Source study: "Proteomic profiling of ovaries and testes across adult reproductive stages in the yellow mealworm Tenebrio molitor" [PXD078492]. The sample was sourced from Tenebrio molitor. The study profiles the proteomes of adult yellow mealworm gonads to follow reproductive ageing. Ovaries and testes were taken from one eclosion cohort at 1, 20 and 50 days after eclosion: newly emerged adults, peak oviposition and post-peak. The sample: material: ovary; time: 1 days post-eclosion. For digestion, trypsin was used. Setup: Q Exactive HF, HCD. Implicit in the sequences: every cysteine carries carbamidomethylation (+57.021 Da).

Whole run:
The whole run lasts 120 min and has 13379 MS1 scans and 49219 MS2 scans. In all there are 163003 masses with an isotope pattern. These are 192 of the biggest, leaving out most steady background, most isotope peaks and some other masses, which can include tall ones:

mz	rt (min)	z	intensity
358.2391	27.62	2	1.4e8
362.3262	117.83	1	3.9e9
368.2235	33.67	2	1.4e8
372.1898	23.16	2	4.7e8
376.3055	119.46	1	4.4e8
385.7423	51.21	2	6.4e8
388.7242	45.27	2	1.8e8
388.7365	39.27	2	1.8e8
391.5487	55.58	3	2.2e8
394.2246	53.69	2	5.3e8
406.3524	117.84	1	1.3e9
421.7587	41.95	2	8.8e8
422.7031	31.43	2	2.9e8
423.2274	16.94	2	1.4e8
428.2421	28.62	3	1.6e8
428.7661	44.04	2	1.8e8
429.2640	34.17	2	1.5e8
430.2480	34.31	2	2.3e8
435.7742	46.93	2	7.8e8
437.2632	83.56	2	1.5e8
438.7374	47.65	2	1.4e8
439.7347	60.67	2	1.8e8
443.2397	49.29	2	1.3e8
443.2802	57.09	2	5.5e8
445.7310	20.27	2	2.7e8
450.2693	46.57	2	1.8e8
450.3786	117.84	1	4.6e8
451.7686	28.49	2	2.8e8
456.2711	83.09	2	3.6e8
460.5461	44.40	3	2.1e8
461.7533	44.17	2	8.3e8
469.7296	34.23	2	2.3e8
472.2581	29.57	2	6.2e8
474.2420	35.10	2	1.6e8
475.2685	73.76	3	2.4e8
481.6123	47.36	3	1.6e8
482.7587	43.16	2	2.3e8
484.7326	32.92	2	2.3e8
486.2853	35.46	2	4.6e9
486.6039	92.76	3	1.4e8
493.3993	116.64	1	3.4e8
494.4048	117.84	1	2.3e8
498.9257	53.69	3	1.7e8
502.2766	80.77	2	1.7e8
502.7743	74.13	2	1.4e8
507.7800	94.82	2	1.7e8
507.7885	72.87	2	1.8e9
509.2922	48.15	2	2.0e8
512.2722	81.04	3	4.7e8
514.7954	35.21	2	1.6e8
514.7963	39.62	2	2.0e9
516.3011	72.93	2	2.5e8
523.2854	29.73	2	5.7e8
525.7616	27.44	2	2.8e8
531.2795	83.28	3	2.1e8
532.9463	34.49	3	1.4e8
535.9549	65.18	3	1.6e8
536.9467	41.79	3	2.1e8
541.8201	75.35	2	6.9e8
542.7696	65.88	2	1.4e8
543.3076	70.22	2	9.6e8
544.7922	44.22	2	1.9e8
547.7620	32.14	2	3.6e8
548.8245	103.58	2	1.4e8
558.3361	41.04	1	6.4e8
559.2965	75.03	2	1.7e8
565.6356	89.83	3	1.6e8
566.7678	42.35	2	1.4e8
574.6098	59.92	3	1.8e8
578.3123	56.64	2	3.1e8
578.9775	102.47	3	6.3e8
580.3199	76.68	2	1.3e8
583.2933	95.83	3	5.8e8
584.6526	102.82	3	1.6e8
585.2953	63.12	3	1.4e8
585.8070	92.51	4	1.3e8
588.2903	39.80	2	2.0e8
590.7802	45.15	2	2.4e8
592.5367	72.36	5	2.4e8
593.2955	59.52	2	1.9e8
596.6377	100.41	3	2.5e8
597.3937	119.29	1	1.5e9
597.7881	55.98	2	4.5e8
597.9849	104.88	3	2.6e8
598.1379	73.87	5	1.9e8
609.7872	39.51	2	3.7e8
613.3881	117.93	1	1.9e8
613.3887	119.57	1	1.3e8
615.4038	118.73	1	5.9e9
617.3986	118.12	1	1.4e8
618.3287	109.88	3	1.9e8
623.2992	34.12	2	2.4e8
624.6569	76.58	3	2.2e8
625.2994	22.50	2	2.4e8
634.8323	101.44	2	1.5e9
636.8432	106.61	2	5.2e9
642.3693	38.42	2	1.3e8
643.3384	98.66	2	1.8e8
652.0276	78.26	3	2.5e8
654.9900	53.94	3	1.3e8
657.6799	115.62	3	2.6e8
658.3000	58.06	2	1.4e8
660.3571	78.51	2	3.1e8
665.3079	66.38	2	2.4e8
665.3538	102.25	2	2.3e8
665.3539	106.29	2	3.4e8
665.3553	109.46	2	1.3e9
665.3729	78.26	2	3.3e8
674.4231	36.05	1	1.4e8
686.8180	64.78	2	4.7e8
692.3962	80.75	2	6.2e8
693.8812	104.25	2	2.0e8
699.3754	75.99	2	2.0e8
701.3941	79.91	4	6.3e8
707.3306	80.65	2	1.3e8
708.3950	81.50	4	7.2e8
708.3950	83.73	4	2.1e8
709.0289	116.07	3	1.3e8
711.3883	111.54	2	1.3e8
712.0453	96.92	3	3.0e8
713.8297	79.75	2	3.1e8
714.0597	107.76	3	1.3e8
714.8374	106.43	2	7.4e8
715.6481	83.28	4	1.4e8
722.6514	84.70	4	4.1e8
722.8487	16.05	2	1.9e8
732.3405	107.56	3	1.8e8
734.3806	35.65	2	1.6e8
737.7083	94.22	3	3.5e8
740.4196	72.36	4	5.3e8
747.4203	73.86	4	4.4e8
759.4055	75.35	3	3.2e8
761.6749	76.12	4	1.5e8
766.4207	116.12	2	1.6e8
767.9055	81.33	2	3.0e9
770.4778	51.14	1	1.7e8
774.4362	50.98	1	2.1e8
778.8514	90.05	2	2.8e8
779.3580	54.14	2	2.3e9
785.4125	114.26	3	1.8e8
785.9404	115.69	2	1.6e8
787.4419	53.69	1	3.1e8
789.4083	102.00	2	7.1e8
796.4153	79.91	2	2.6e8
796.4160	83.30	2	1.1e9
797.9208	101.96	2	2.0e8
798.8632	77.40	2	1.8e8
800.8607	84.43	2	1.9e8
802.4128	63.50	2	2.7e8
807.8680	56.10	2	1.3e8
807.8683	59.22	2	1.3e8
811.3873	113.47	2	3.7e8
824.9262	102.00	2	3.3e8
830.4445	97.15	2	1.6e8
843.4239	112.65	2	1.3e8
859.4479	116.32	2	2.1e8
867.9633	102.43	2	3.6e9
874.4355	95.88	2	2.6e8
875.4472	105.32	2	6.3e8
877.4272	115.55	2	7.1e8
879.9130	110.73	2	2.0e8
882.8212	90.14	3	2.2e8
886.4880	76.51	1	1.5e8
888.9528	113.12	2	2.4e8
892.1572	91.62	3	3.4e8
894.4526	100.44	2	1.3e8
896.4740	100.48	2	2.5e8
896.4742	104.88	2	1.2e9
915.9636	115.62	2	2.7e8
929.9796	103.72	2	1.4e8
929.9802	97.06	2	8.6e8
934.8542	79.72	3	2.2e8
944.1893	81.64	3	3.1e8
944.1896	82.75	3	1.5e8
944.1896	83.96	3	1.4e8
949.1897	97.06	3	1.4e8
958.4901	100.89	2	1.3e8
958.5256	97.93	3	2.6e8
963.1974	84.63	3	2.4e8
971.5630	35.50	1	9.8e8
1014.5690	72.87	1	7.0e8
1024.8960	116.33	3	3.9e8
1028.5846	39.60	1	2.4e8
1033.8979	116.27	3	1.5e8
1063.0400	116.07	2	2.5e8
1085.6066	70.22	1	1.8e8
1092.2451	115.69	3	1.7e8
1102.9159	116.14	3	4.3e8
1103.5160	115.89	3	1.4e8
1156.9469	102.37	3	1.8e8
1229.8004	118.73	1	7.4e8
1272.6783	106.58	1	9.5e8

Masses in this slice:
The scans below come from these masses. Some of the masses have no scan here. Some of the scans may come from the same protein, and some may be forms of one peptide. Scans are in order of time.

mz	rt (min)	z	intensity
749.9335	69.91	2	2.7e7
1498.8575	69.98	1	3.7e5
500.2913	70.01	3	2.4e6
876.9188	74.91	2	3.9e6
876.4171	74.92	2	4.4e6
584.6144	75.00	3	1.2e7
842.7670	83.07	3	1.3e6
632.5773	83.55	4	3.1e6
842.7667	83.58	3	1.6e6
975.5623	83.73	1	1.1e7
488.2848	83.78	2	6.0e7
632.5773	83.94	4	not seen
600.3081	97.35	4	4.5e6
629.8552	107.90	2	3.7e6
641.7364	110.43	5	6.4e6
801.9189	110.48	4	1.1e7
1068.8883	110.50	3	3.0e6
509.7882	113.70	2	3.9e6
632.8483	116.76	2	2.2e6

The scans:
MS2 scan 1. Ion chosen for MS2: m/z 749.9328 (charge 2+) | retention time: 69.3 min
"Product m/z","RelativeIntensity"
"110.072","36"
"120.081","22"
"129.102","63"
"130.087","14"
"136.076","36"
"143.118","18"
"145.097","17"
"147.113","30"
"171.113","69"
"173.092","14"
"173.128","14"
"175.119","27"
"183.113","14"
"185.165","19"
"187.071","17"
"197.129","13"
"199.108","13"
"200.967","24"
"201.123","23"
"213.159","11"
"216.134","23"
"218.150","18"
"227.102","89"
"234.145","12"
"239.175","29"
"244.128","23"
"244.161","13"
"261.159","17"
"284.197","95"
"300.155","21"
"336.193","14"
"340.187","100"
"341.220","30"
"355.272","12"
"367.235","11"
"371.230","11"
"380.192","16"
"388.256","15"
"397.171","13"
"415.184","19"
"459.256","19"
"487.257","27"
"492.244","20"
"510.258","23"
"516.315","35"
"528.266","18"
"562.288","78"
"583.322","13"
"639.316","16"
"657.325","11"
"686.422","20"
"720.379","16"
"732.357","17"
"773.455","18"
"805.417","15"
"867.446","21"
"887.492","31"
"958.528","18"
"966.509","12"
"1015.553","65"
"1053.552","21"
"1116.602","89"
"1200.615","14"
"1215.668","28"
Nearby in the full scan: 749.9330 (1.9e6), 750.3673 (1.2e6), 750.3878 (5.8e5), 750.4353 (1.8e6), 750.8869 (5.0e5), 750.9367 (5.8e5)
Rank 1: VAIVTGANSGIGAAVAK
Match confidence: 99%
Ion assignments:
129.102,y1-H2O
130.087,y1-NH3
143.118,a2
147.113,y1
171.113,b2
201.123,y2-NH3
218.150,y2
284.197,b3
371.230,y4-NH3
388.256,y4
516.315,y6
686.422,y8
773.455,y9
887.492,y10
958.528,y11
1015.553,y12
1116.602,y13
1215.668,y14
Likely interfering peptide: GEIFSVFHGEHLK (2+, m/z 750.39): b2 187.071, b3 300.155, y5 583.322, y6 720.379, y7 867.446, y8 966.509, y9 1053.552, y10 1200.615

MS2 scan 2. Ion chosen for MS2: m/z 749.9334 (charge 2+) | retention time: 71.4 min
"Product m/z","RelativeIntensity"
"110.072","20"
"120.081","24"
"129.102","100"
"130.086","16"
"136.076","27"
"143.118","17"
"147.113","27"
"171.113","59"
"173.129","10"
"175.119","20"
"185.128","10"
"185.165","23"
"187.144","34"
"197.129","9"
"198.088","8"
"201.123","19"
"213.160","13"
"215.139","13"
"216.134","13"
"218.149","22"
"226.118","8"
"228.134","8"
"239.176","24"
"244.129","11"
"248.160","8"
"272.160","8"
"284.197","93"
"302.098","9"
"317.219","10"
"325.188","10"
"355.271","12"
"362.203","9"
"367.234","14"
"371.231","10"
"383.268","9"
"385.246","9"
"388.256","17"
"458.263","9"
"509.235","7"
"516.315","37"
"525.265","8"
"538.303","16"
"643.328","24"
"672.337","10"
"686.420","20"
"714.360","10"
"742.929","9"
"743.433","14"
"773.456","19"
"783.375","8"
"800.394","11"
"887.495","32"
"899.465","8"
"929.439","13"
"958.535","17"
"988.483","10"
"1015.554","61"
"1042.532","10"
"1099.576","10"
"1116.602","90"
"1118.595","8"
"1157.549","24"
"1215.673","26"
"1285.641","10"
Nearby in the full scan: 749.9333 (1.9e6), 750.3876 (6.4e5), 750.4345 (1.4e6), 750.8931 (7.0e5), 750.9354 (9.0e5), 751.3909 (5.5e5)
Same precursor as scan 1, but 2 min later. The peaks in common include scan 1's y6, y8, y9, y10, y11, y12, y13 and y14.
Rank 1: VAIVTGANSGIGAAVAK
Match confidence: 99%
Ion assignments:
129.102,y1-H2O
130.086,y1-NH3
143.118,a2
147.113,y1
171.113,b2
185.128,int(AI)
185.165,int(IV-CO)
201.123,y2-NH3
213.160,int(IV)
218.149,y2
228.134,int(GIG)
284.197,b3
317.219,y3
355.271,a4
371.231,y4-NH3
383.268,b4
385.246,int(AIVT)
388.256,y4
516.315,y6
686.420,y8
773.456,y9
887.495,y10
958.535,y11
1015.554,y12
1099.576,y13-NH3
1116.602,y13
1215.673,y14

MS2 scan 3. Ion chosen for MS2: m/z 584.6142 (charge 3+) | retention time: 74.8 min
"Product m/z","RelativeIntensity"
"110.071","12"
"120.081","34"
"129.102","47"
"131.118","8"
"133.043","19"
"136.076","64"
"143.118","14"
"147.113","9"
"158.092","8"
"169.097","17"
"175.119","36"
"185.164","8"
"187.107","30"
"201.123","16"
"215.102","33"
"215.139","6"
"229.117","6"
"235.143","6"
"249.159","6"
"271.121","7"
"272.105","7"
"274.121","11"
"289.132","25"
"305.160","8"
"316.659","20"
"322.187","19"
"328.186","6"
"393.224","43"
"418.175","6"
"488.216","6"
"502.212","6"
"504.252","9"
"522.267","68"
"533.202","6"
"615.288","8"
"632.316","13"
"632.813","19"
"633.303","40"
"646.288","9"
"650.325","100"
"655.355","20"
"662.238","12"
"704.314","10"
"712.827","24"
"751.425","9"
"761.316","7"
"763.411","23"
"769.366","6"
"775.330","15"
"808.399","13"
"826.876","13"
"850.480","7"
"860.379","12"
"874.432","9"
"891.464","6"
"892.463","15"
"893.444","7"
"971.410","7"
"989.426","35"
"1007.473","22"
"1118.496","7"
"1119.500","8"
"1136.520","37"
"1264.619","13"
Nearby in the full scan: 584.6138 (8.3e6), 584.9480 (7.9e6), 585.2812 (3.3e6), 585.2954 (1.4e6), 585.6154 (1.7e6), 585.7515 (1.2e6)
Rank 1: VDICKEDEIQEAFR
Match confidence: 99%
Ion assignments:
120.081,Imm-F
133.043,Imm-C(cam)
158.092,y1-NH3
175.119,y1
187.107,a2
201.123,int(DI-CO)
215.102,b2
229.117,int(DI)
274.121,int(IC)
289.132,int(CK)
305.160,y2-NH3
316.659,y5-H2O++
322.187,y2
328.186,b3
393.224,y3
418.175,int(CKE)
488.216,b4
502.212,int(KEDE)
504.252,y4-H2O
522.267,y4
533.202,int(CKED)
632.316,y5-H2O
632.813,y10++
633.303,y5-NH3
650.325,y5
704.314,y11-NH3++
712.827,y11++
763.411,y6
769.366,y12++
826.876,y13++
860.379,b7
874.432,y7-H2O
892.463,y7
971.410,b8-H2O
989.426,b8
1007.473,y8
1118.496,y9-H2O
1119.500,y9-NH3
1136.520,y9
1264.619,y10

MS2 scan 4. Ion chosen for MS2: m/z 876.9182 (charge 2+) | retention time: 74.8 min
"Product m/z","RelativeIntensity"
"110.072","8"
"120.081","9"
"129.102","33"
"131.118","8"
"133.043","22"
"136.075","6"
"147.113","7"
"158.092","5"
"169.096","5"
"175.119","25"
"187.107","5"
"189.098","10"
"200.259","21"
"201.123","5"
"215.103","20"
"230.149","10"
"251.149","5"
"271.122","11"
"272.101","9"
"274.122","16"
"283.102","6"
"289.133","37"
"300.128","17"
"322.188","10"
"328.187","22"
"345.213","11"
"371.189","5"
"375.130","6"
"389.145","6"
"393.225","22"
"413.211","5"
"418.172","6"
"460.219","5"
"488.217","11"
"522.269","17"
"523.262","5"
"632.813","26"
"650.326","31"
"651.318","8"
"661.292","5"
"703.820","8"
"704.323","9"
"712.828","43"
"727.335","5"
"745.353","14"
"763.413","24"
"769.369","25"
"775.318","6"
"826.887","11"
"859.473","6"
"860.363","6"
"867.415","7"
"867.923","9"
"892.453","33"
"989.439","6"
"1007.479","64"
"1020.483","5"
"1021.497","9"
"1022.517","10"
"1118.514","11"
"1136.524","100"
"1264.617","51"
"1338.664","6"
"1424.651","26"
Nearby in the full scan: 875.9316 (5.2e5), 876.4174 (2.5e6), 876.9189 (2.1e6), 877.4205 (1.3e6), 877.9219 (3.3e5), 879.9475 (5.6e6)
Rank 1: VDICKEDEIQEAFR isolated at M+1
Match confidence: 99%
Ion assignments:
120.081,Imm-F
133.043,Imm-C(cam)
158.092,y1-NH3
175.119,y1
187.107,a2
215.103,b2
274.122,int(IC)
289.133,int(CK)
322.188,y2
328.187,b3
393.225,y3
418.172,int(CKE)
460.219,a4
488.217,b4
522.269,y4
632.813,y10++
650.326,y5
703.820,y11-H2O++
704.323,y11-H2O++ 13C
712.828,y11++
745.353,b6
763.413,y6
769.369,y12++
826.887,y13++
867.415,precursor-H2O++
867.923,precursor-H2O++ 13C
892.453,y7
1007.479,y8
1118.514,y9-H2O
1136.524,y9
1264.617,y10
1424.651,y11

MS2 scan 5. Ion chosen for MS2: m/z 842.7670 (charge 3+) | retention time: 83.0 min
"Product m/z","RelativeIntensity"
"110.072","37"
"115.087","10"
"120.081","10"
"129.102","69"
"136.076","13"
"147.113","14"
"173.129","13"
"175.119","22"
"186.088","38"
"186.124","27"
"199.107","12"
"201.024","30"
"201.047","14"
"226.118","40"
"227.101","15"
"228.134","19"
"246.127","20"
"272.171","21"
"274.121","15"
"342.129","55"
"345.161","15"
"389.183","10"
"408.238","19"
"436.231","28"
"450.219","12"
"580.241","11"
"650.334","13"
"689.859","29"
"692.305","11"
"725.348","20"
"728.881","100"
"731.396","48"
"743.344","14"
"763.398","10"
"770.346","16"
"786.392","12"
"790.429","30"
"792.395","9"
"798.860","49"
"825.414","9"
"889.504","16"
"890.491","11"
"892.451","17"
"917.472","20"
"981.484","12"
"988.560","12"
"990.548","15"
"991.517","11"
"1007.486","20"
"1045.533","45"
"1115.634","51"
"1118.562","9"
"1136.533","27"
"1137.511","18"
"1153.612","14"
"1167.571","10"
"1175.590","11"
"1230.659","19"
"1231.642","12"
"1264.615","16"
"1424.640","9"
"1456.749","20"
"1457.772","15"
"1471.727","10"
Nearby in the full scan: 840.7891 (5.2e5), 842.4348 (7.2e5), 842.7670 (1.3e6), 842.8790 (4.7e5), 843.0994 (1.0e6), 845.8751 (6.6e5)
Rank 1: GQLHPLKVDICKEDEIQEAFR isolated at M+1
Match confidence: 99%
Ion assignments:
110.072,Imm-H
120.081,Imm-F
175.119,y1
186.088,b2
408.238,a4
436.231,b4
650.334,y5
763.398,y6
892.451,y7
988.560,b9
1007.486,y8
1045.533,y17++
1136.533,y9
1167.571,b20-NH3++
1264.615,y10
1424.640,y11

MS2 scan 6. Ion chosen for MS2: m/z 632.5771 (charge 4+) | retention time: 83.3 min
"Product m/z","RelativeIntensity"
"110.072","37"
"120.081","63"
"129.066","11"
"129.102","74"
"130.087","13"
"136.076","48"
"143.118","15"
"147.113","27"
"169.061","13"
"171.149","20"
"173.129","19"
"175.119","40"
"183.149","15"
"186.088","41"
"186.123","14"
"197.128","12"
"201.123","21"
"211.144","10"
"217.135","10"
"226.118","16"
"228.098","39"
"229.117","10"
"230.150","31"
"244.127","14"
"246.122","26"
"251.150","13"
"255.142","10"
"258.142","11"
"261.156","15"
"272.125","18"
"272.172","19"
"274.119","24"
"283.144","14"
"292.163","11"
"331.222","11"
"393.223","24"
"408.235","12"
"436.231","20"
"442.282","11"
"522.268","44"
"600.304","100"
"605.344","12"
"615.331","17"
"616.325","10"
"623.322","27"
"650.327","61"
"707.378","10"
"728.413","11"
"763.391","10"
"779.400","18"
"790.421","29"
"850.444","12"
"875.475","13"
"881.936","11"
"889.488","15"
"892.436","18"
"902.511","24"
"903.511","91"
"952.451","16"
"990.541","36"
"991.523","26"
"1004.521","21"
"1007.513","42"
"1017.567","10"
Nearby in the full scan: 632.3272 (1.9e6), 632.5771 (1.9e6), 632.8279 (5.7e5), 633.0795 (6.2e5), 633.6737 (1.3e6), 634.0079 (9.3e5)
Rank 1: GQLHPLKVDICKEDEIQEAFR isolated at M+2
Match confidence: 90%
Ion assignments:
110.072,Imm-H
120.081,Imm-F
169.061,b2-NH3
175.119,y1
186.088,b2
258.142,b5-H2O++
393.223,y3
408.235,a4
436.231,b4
522.268,y4
650.327,y5
881.936,b15++

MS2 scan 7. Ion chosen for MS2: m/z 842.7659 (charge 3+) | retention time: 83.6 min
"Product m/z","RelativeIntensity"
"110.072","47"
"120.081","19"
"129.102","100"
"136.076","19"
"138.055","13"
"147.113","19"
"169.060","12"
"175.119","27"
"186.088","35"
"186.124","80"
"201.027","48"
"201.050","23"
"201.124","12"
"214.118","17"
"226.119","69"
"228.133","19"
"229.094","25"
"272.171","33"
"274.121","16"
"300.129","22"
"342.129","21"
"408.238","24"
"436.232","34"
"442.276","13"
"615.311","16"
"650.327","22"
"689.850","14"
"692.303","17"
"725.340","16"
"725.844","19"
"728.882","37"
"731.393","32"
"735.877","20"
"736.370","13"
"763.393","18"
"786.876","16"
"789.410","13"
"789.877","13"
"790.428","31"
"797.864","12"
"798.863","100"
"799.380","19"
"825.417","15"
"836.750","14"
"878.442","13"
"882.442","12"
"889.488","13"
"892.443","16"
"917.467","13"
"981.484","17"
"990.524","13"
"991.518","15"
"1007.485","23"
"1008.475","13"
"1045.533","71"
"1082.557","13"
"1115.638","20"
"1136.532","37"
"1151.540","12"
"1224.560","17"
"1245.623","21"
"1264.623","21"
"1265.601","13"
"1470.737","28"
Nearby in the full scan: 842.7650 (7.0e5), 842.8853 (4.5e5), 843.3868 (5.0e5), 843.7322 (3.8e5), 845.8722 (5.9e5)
Rank 1: GQLHPLKVDICKEDEIQEAFR isolated at M+1
Match confidence: 90%
Ion assignments:
110.072,Imm-H
120.081,Imm-F
169.060,b2-NH3
175.119,y1
186.088,b2
408.238,a4
436.232,b4
650.327,y5
836.750,precursor-NH3+++
892.443,y7
1007.485,y8
1045.533,y17++
1136.532,y9
1264.623,y10

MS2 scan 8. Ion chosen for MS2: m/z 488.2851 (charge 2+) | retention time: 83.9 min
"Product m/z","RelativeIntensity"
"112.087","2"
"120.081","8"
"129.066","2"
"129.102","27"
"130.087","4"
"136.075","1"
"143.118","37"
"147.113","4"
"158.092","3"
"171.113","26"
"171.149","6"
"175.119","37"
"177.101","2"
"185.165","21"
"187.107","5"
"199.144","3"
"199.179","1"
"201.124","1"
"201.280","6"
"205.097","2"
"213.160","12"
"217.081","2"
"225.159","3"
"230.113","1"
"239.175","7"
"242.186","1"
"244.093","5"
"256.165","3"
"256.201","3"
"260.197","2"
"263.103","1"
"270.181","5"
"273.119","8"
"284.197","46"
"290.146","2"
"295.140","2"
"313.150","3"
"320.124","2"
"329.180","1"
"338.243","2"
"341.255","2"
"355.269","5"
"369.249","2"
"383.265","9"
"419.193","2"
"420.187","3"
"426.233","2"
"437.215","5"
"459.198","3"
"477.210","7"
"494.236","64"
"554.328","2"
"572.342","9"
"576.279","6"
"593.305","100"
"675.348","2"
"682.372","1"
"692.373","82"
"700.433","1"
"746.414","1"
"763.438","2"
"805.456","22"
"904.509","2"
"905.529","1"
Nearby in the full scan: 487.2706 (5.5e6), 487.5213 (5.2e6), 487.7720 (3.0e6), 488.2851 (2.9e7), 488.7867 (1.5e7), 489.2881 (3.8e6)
Rank 1: GLIVVGFDR
Match confidence: 99%
Ion assignments:
112.087,Imm-R-NH3
120.081,Imm-F
143.118,a2
158.092,y1-NH3
171.113,b2
171.149,int(VV-CO)
175.119,y1
177.101,int(GF-CO)
185.165,int(IV-CO)
199.144,int(VV)
205.097,int(GF)
213.160,int(IV)
256.165,int(VVG)
256.201,a3
263.103,int(FD)
273.119,y2-NH3
284.197,b3
290.146,y2
320.124,int(GFD)
355.269,a4
369.249,int(IVVG)
383.265,b4
419.193,int(VGFD)
420.187,y3-NH3
437.215,y3
477.210,y4-NH3
494.236,y4
576.279,y5-NH3
593.305,y5
675.348,y6-NH3
692.373,y6
805.456,y7

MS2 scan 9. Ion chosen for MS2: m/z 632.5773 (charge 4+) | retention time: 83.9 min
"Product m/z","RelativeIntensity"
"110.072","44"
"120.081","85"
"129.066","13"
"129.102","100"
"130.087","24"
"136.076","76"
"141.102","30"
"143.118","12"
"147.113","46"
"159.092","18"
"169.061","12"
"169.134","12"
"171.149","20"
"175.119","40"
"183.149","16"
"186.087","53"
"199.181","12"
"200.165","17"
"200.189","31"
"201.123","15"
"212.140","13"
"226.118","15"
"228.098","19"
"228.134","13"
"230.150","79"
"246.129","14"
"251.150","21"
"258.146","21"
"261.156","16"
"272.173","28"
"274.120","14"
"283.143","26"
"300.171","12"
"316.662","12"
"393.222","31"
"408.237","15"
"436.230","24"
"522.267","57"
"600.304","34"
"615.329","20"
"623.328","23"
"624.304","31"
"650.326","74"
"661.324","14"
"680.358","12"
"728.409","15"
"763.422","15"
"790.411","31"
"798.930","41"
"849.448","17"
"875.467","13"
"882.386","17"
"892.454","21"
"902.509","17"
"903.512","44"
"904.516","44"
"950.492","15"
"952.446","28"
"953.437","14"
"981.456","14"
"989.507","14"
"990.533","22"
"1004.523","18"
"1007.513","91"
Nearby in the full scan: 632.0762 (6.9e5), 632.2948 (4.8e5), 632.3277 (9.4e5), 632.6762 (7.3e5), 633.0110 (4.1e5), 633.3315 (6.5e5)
Rank 1: GQLHPLKVDICKEDEIQEAFR isolated at M+2
Match confidence: 90%
Ion assignments:
110.072,Imm-H
120.081,Imm-F
169.061,b2-NH3
175.119,y1
186.087,b2
316.662,y5-H2O++
393.222,y3
408.237,a4
436.230,b4
522.267,y4
624.304,y10-NH3++
650.326,y5
892.454,y7

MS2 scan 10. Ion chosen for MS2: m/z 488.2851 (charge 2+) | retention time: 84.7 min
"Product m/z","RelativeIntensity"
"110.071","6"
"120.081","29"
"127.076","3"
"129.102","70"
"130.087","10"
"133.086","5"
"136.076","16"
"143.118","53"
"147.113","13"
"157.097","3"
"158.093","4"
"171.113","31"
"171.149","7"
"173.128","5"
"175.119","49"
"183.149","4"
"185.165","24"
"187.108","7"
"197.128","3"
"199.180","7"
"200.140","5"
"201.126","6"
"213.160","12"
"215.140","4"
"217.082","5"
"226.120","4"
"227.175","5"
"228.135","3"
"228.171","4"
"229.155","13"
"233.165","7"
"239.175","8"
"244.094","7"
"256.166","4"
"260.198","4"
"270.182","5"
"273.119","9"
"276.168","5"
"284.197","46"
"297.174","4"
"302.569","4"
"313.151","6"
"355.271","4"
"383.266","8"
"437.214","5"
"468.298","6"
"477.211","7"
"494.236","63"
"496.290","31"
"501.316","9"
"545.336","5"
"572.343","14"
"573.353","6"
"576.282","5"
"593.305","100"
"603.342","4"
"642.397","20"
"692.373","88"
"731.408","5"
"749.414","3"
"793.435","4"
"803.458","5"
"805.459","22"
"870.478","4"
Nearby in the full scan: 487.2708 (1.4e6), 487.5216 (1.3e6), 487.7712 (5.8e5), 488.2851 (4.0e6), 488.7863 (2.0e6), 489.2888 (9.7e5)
Same precursor as scan 8. Shared peaks include that scan's b3, b4, y1, y3, y4, y5, y6 and y7.
Rank 1: GLIVVGFDR
Match confidence: 99%
Ion assignments:
120.081,Imm-F
129.102,int(VG-CO)
143.118,a2
157.097,int(VG)
158.093,y1-NH3
171.113,b2
175.119,y1
185.165,int(IV-CO)
199.180,int(LI-CO)
213.160,int(IV)
227.175,int(LI)
256.166,int(VVG)
273.119,y2-NH3
284.197,b3
355.271,a4
383.266,b4
437.214,y3
477.211,y4-NH3
494.236,y4
576.282,y5-NH3
593.305,y5
692.373,y6
805.459,y7

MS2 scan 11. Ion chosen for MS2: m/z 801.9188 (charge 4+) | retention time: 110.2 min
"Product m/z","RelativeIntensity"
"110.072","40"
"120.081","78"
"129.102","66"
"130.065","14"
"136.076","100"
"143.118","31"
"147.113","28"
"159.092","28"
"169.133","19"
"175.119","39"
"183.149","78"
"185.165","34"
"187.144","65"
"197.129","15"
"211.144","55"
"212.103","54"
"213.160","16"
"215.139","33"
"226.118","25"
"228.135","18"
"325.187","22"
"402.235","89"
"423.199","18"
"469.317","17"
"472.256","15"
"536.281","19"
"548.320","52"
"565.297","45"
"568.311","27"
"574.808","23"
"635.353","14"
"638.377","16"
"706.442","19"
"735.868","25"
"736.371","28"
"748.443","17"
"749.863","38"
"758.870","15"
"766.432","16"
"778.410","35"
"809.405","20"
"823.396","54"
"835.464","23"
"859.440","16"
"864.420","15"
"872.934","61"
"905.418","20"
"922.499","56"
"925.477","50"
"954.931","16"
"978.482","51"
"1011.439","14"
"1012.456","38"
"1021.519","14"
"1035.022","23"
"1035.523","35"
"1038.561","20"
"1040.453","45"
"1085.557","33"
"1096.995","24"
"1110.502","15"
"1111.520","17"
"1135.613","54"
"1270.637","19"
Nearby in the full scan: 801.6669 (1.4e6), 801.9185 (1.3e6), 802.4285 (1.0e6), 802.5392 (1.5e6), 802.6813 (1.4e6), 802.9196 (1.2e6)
Rank 1: IDGHIVHMNSISGHFVPNIPLFNVYPASK isolated at M+1
Match confidence: 99%
Ion assignments:
110.072,Imm-H
120.081,Imm-F
129.102,y1-H2O
136.076,Imm-Y
147.113,y1
169.133,int(VP-CO)
183.149,int(IP-CO)
185.165,int(IV-CO)
197.129,int(VP)
211.144,int(IP)
212.103,b4++
213.160,int(IV)
228.135,int(NI)
325.187,int(PNI)
402.235,y4
423.199,b4
472.256,int(PLFN)
536.281,b5
565.297,y5
568.311,y10++
635.353,b6
749.863,b14++
778.410,y7
823.396,b15++
864.420,b16-NH3++
872.934,b16++
925.477,y8
978.482,b18++
1035.022,b19++
1035.523,b19++ 13C
1038.561,y9
1135.613,y10
1270.637,b23++

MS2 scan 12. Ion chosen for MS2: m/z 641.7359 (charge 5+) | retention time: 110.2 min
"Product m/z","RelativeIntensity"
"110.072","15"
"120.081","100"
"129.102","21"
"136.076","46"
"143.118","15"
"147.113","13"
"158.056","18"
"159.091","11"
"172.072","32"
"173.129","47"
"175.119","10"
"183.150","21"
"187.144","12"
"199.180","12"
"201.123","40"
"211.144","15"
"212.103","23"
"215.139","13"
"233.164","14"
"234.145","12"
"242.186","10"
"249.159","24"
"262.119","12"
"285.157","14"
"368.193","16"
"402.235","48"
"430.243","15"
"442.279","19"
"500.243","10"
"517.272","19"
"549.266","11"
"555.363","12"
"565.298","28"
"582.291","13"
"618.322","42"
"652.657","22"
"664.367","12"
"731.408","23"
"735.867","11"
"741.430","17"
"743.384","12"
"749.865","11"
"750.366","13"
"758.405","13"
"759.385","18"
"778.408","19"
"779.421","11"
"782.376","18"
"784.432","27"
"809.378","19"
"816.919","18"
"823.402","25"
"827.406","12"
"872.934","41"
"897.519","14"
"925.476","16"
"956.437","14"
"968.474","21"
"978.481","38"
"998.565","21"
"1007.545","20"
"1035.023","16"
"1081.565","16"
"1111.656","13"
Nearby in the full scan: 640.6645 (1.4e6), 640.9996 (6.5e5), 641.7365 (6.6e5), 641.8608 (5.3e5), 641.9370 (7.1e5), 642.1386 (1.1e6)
Rank 1: IDGHIVHMNSISGHFVPNIPLFNVYPASK isolated at M+1
Match confidence: 90%
Ion assignments:
110.072,Imm-H
120.081,Imm-F
129.102,y1-H2O
136.076,Imm-Y
147.113,y1
183.150,int(IP-CO)
201.123,a2
211.144,int(IP)
212.103,b4++
234.145,y2
262.119,int(FN)
402.235,y4
500.243,b14+++
549.266,b15+++
565.298,y5
582.291,b16+++
652.657,b18+++
664.367,y6
749.865,b14++
750.366,b14++ 13C
778.408,y7
823.402,b15++
872.934,b16++
925.476,y8
978.481,b18++
1035.023,b19++

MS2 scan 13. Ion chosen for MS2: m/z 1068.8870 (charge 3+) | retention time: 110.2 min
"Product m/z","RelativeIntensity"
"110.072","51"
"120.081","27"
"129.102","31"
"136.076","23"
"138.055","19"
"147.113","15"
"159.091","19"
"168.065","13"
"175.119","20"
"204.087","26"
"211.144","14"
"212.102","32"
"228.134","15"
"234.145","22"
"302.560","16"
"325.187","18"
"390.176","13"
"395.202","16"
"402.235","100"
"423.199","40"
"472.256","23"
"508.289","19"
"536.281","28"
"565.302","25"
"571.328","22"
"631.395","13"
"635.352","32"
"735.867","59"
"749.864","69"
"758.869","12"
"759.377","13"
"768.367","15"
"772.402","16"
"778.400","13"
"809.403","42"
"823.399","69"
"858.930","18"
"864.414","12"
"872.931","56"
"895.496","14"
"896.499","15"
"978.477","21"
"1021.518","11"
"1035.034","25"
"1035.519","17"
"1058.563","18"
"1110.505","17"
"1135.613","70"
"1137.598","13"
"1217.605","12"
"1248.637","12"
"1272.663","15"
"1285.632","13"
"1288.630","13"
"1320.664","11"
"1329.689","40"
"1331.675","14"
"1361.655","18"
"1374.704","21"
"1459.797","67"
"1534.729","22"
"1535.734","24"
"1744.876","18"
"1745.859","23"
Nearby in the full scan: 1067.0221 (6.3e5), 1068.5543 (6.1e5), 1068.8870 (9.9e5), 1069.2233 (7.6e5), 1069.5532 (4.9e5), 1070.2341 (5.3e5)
Rank 1: IDGHIVHMNSISGHFVPNIPLFNVYPASK isolated at M+1
Match confidence: 99%
Ion assignments:
110.072,Imm-H
120.081,Imm-F
129.102,y1-H2O
136.076,Imm-Y
147.113,y1
211.144,int(IP)
212.102,b4++
228.134,int(NI)
234.145,y2
325.187,int(PNI)
395.202,a4
402.235,y4
423.199,b4
472.256,int(PLFN)
508.289,a5
536.281,b5
565.302,y5
635.352,b6
749.864,b14++
772.402,b7
778.400,y7
823.399,b15++
864.414,b16-NH3++
872.931,b16++
978.477,b18++
1021.518,y9-NH3
1035.034,b19++
1135.613,y10
1217.605,b11
1361.655,b13
1459.797,y13
1744.876,b16

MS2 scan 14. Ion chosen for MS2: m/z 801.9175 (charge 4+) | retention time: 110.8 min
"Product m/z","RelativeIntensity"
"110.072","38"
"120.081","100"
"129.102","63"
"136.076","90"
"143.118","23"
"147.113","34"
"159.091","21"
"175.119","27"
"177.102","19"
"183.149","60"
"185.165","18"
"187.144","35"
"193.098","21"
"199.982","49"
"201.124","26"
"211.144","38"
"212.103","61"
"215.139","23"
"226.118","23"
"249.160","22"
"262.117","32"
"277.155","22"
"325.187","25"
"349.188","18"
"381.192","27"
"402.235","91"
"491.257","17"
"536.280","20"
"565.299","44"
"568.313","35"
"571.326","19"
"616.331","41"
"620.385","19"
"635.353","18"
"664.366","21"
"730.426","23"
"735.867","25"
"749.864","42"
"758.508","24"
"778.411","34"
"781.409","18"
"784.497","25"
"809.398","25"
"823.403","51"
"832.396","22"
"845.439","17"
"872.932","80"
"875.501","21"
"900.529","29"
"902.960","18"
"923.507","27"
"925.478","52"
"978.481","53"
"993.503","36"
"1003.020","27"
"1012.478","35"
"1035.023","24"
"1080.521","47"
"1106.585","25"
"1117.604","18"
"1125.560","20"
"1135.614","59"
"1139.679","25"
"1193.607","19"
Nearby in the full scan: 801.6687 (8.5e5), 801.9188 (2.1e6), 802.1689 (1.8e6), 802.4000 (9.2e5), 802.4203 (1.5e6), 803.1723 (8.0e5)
Rank 1: IDGHIVHMNSISGHFVPNIPLFNVYPASK isolated at M+1
Match confidence: 99%
Ion assignments:
110.072,Imm-H
120.081,Imm-F
129.102,y1-H2O
136.076,Imm-Y
147.113,y1
183.149,int(IP-CO)
201.124,a2
211.144,int(IP)
212.103,b4++
262.117,int(FN)
325.187,int(PNI)
381.192,y7-NH3++
402.235,y4
536.280,b5
565.299,y5
568.313,y10++
571.326,int(PLFNV)
635.353,b6
664.366,y6
749.864,b14++
778.411,y7
823.403,b15++
872.932,b16++
925.478,y8
978.481,b18++
1035.023,b19++
1117.604,y10-H2O
1135.614,y10

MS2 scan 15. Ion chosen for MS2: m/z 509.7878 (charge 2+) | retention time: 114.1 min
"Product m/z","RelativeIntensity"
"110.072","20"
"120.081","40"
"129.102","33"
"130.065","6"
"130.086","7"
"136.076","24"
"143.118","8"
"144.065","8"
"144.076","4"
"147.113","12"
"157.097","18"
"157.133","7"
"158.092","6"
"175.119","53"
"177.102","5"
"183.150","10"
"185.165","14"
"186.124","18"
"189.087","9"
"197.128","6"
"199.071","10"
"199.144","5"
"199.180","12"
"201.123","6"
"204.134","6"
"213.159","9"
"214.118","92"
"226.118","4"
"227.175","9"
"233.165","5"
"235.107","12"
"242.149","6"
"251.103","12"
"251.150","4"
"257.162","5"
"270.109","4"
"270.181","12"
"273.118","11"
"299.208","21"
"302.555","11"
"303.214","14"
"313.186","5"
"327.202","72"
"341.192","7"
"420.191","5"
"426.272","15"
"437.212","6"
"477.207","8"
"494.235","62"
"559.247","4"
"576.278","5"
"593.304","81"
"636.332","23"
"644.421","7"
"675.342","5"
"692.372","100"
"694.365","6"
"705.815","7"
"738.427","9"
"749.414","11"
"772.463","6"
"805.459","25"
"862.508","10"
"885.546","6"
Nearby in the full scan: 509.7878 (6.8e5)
Compared with scan 8, the neutral mass is about 43.01 Da heavier. Recurring here: scan 8's y1, y3, y4, y5, y6 and y7. Moved by the same mass: that scan's b2 to 214.118, b3 to 327.202, b4 to 426.272.
Rank 1: [Carbamyl]-GLIVVGFDR
Match confidence: 90%
Ion assignments:
120.081,Imm-F
129.102,int(VG-CO)
157.097,int(VG)
158.092,y1-NH3
175.119,y1
185.165,int(IV-CO)
186.124,a2
199.144,int(VV)
199.180,int(LI-CO)
213.159,int(IV)
214.118,b2
227.175,int(LI)
273.118,y2-NH3
299.208,a3
327.202,b3
420.191,y3-NH3
426.272,b4
437.212,y3
477.207,y4-NH3
494.235,y4
576.278,y5-NH3
593.304,y5
675.342,y6-NH3
692.372,y6
805.459,y7

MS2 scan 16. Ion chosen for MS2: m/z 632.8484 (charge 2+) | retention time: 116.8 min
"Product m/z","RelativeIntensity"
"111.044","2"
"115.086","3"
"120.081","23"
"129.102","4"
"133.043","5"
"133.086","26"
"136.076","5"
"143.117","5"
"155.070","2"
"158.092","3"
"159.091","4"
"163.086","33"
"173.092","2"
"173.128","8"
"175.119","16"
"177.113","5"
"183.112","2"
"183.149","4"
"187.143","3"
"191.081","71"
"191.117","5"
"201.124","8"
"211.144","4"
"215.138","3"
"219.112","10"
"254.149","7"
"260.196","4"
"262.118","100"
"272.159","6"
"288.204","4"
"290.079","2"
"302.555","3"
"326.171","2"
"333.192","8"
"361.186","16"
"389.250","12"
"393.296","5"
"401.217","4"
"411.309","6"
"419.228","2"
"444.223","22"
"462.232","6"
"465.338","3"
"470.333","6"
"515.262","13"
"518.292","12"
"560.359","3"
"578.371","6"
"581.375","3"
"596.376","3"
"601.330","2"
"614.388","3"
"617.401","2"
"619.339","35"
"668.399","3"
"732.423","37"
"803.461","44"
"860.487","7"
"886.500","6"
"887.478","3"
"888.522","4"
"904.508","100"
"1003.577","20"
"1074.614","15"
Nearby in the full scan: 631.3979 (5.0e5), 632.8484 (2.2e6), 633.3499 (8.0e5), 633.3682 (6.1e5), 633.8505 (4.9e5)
Rank 1: [Carbamyl]-FAVTALTETLR
Match confidence: 90%
Ion assignments:
120.081,Imm-F
158.092,y1-NH3
163.086,a1
173.092,int(TA)
173.128,int(VT-CO)
175.119,y1
183.112,int(VT-H2O)
187.143,int(LT-CO)
191.081,b1
201.124,int(VT)
215.138,int(LT)
254.149,int(AVT-H2O)
262.118,b2
272.159,int(AVT)
288.204,y2
333.192,a3
361.186,b3
389.250,y3
444.223,b4-H2O
462.232,b4
515.262,b5-H2O
518.292,y4
601.330,y5-H2O
619.339,y5
732.423,y6
803.461,y7
886.500,y8-H2O
887.478,y8-NH3
904.508,y8
1003.577,y9
1074.614,y10

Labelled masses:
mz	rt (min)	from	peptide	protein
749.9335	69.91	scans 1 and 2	VAIVTGANSGIGAAVAK	Uncharacterized protein (A0A8J6LAU3)
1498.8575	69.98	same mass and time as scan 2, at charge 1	VAIVTGANSGIGAAVAK	Uncharacterized protein (A0A8J6LAU3)
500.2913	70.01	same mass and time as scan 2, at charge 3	VAIVTGANSGIGAAVAK	Uncharacterized protein (A0A8J6LAU3)
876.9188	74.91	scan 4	VDICKEDEIQEAFR isolated at M+1	Uncharacterized protein (A0A8J6LAU3)
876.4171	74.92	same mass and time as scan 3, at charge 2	VDICKEDEIQEAFR	Uncharacterized protein (A0A8J6LAU3)
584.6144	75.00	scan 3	VDICKEDEIQEAFR	Uncharacterized protein (A0A8J6LAU3)
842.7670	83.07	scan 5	GQLHPLKVDICKEDEIQEAFR isolated at M+1	Uncharacterized protein (A0A8J6LAU3)
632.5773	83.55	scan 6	GQLHPLKVDICKEDEIQEAFR isolated at M+2	Uncharacterized protein (A0A8J6LAU3)
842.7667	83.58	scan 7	GQLHPLKVDICKEDEIQEAFR isolated at M+1	Uncharacterized protein (A0A8J6LAU3)
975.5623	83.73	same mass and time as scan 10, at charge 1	GLIVVGFDR	Uncharacterized protein (A0A8J6LAU3)
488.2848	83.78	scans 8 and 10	GLIVVGFDR	Uncharacterized protein (A0A8J6LAU3)
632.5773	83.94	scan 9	GQLHPLKVDICKEDEIQEAFR isolated at M+2	Uncharacterized protein (A0A8J6LAU3)
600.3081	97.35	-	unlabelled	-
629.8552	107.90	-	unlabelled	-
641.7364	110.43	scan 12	IDGHIVHMNSISGHFVPNIPLFNVYPASK isolated at M+1	Uncharacterized protein (A0A8J6LAU3)
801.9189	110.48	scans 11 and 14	IDGHIVHMNSISGHFVPNIPLFNVYPASK isolated at M+1	Uncharacterized protein (A0A8J6LAU3)
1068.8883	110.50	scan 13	IDGHIVHMNSISGHFVPNIPLFNVYPASK isolated at M+1	Uncharacterized protein (A0A8J6LAU3)
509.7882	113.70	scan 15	[Carbamyl]-GLIVVGFDR	Uncharacterized protein (A0A8J6LAU3)
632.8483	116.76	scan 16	[Carbamyl]-FAVTALTETLR	Uncharacterized protein (A0A8J6LAU3)

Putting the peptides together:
- Scans 1, 2, 3, 4, 5, 6, 7, 8, 9, 10, 11, 12, 13, 14, 15 and 16: 6 peptides of Uncharacterized protein (GEV33_007697, A0A8J6LAU3). These scans cover residues 293-303, 650-666, 672-680, 696-716 and 775-803 of its 1416 residues.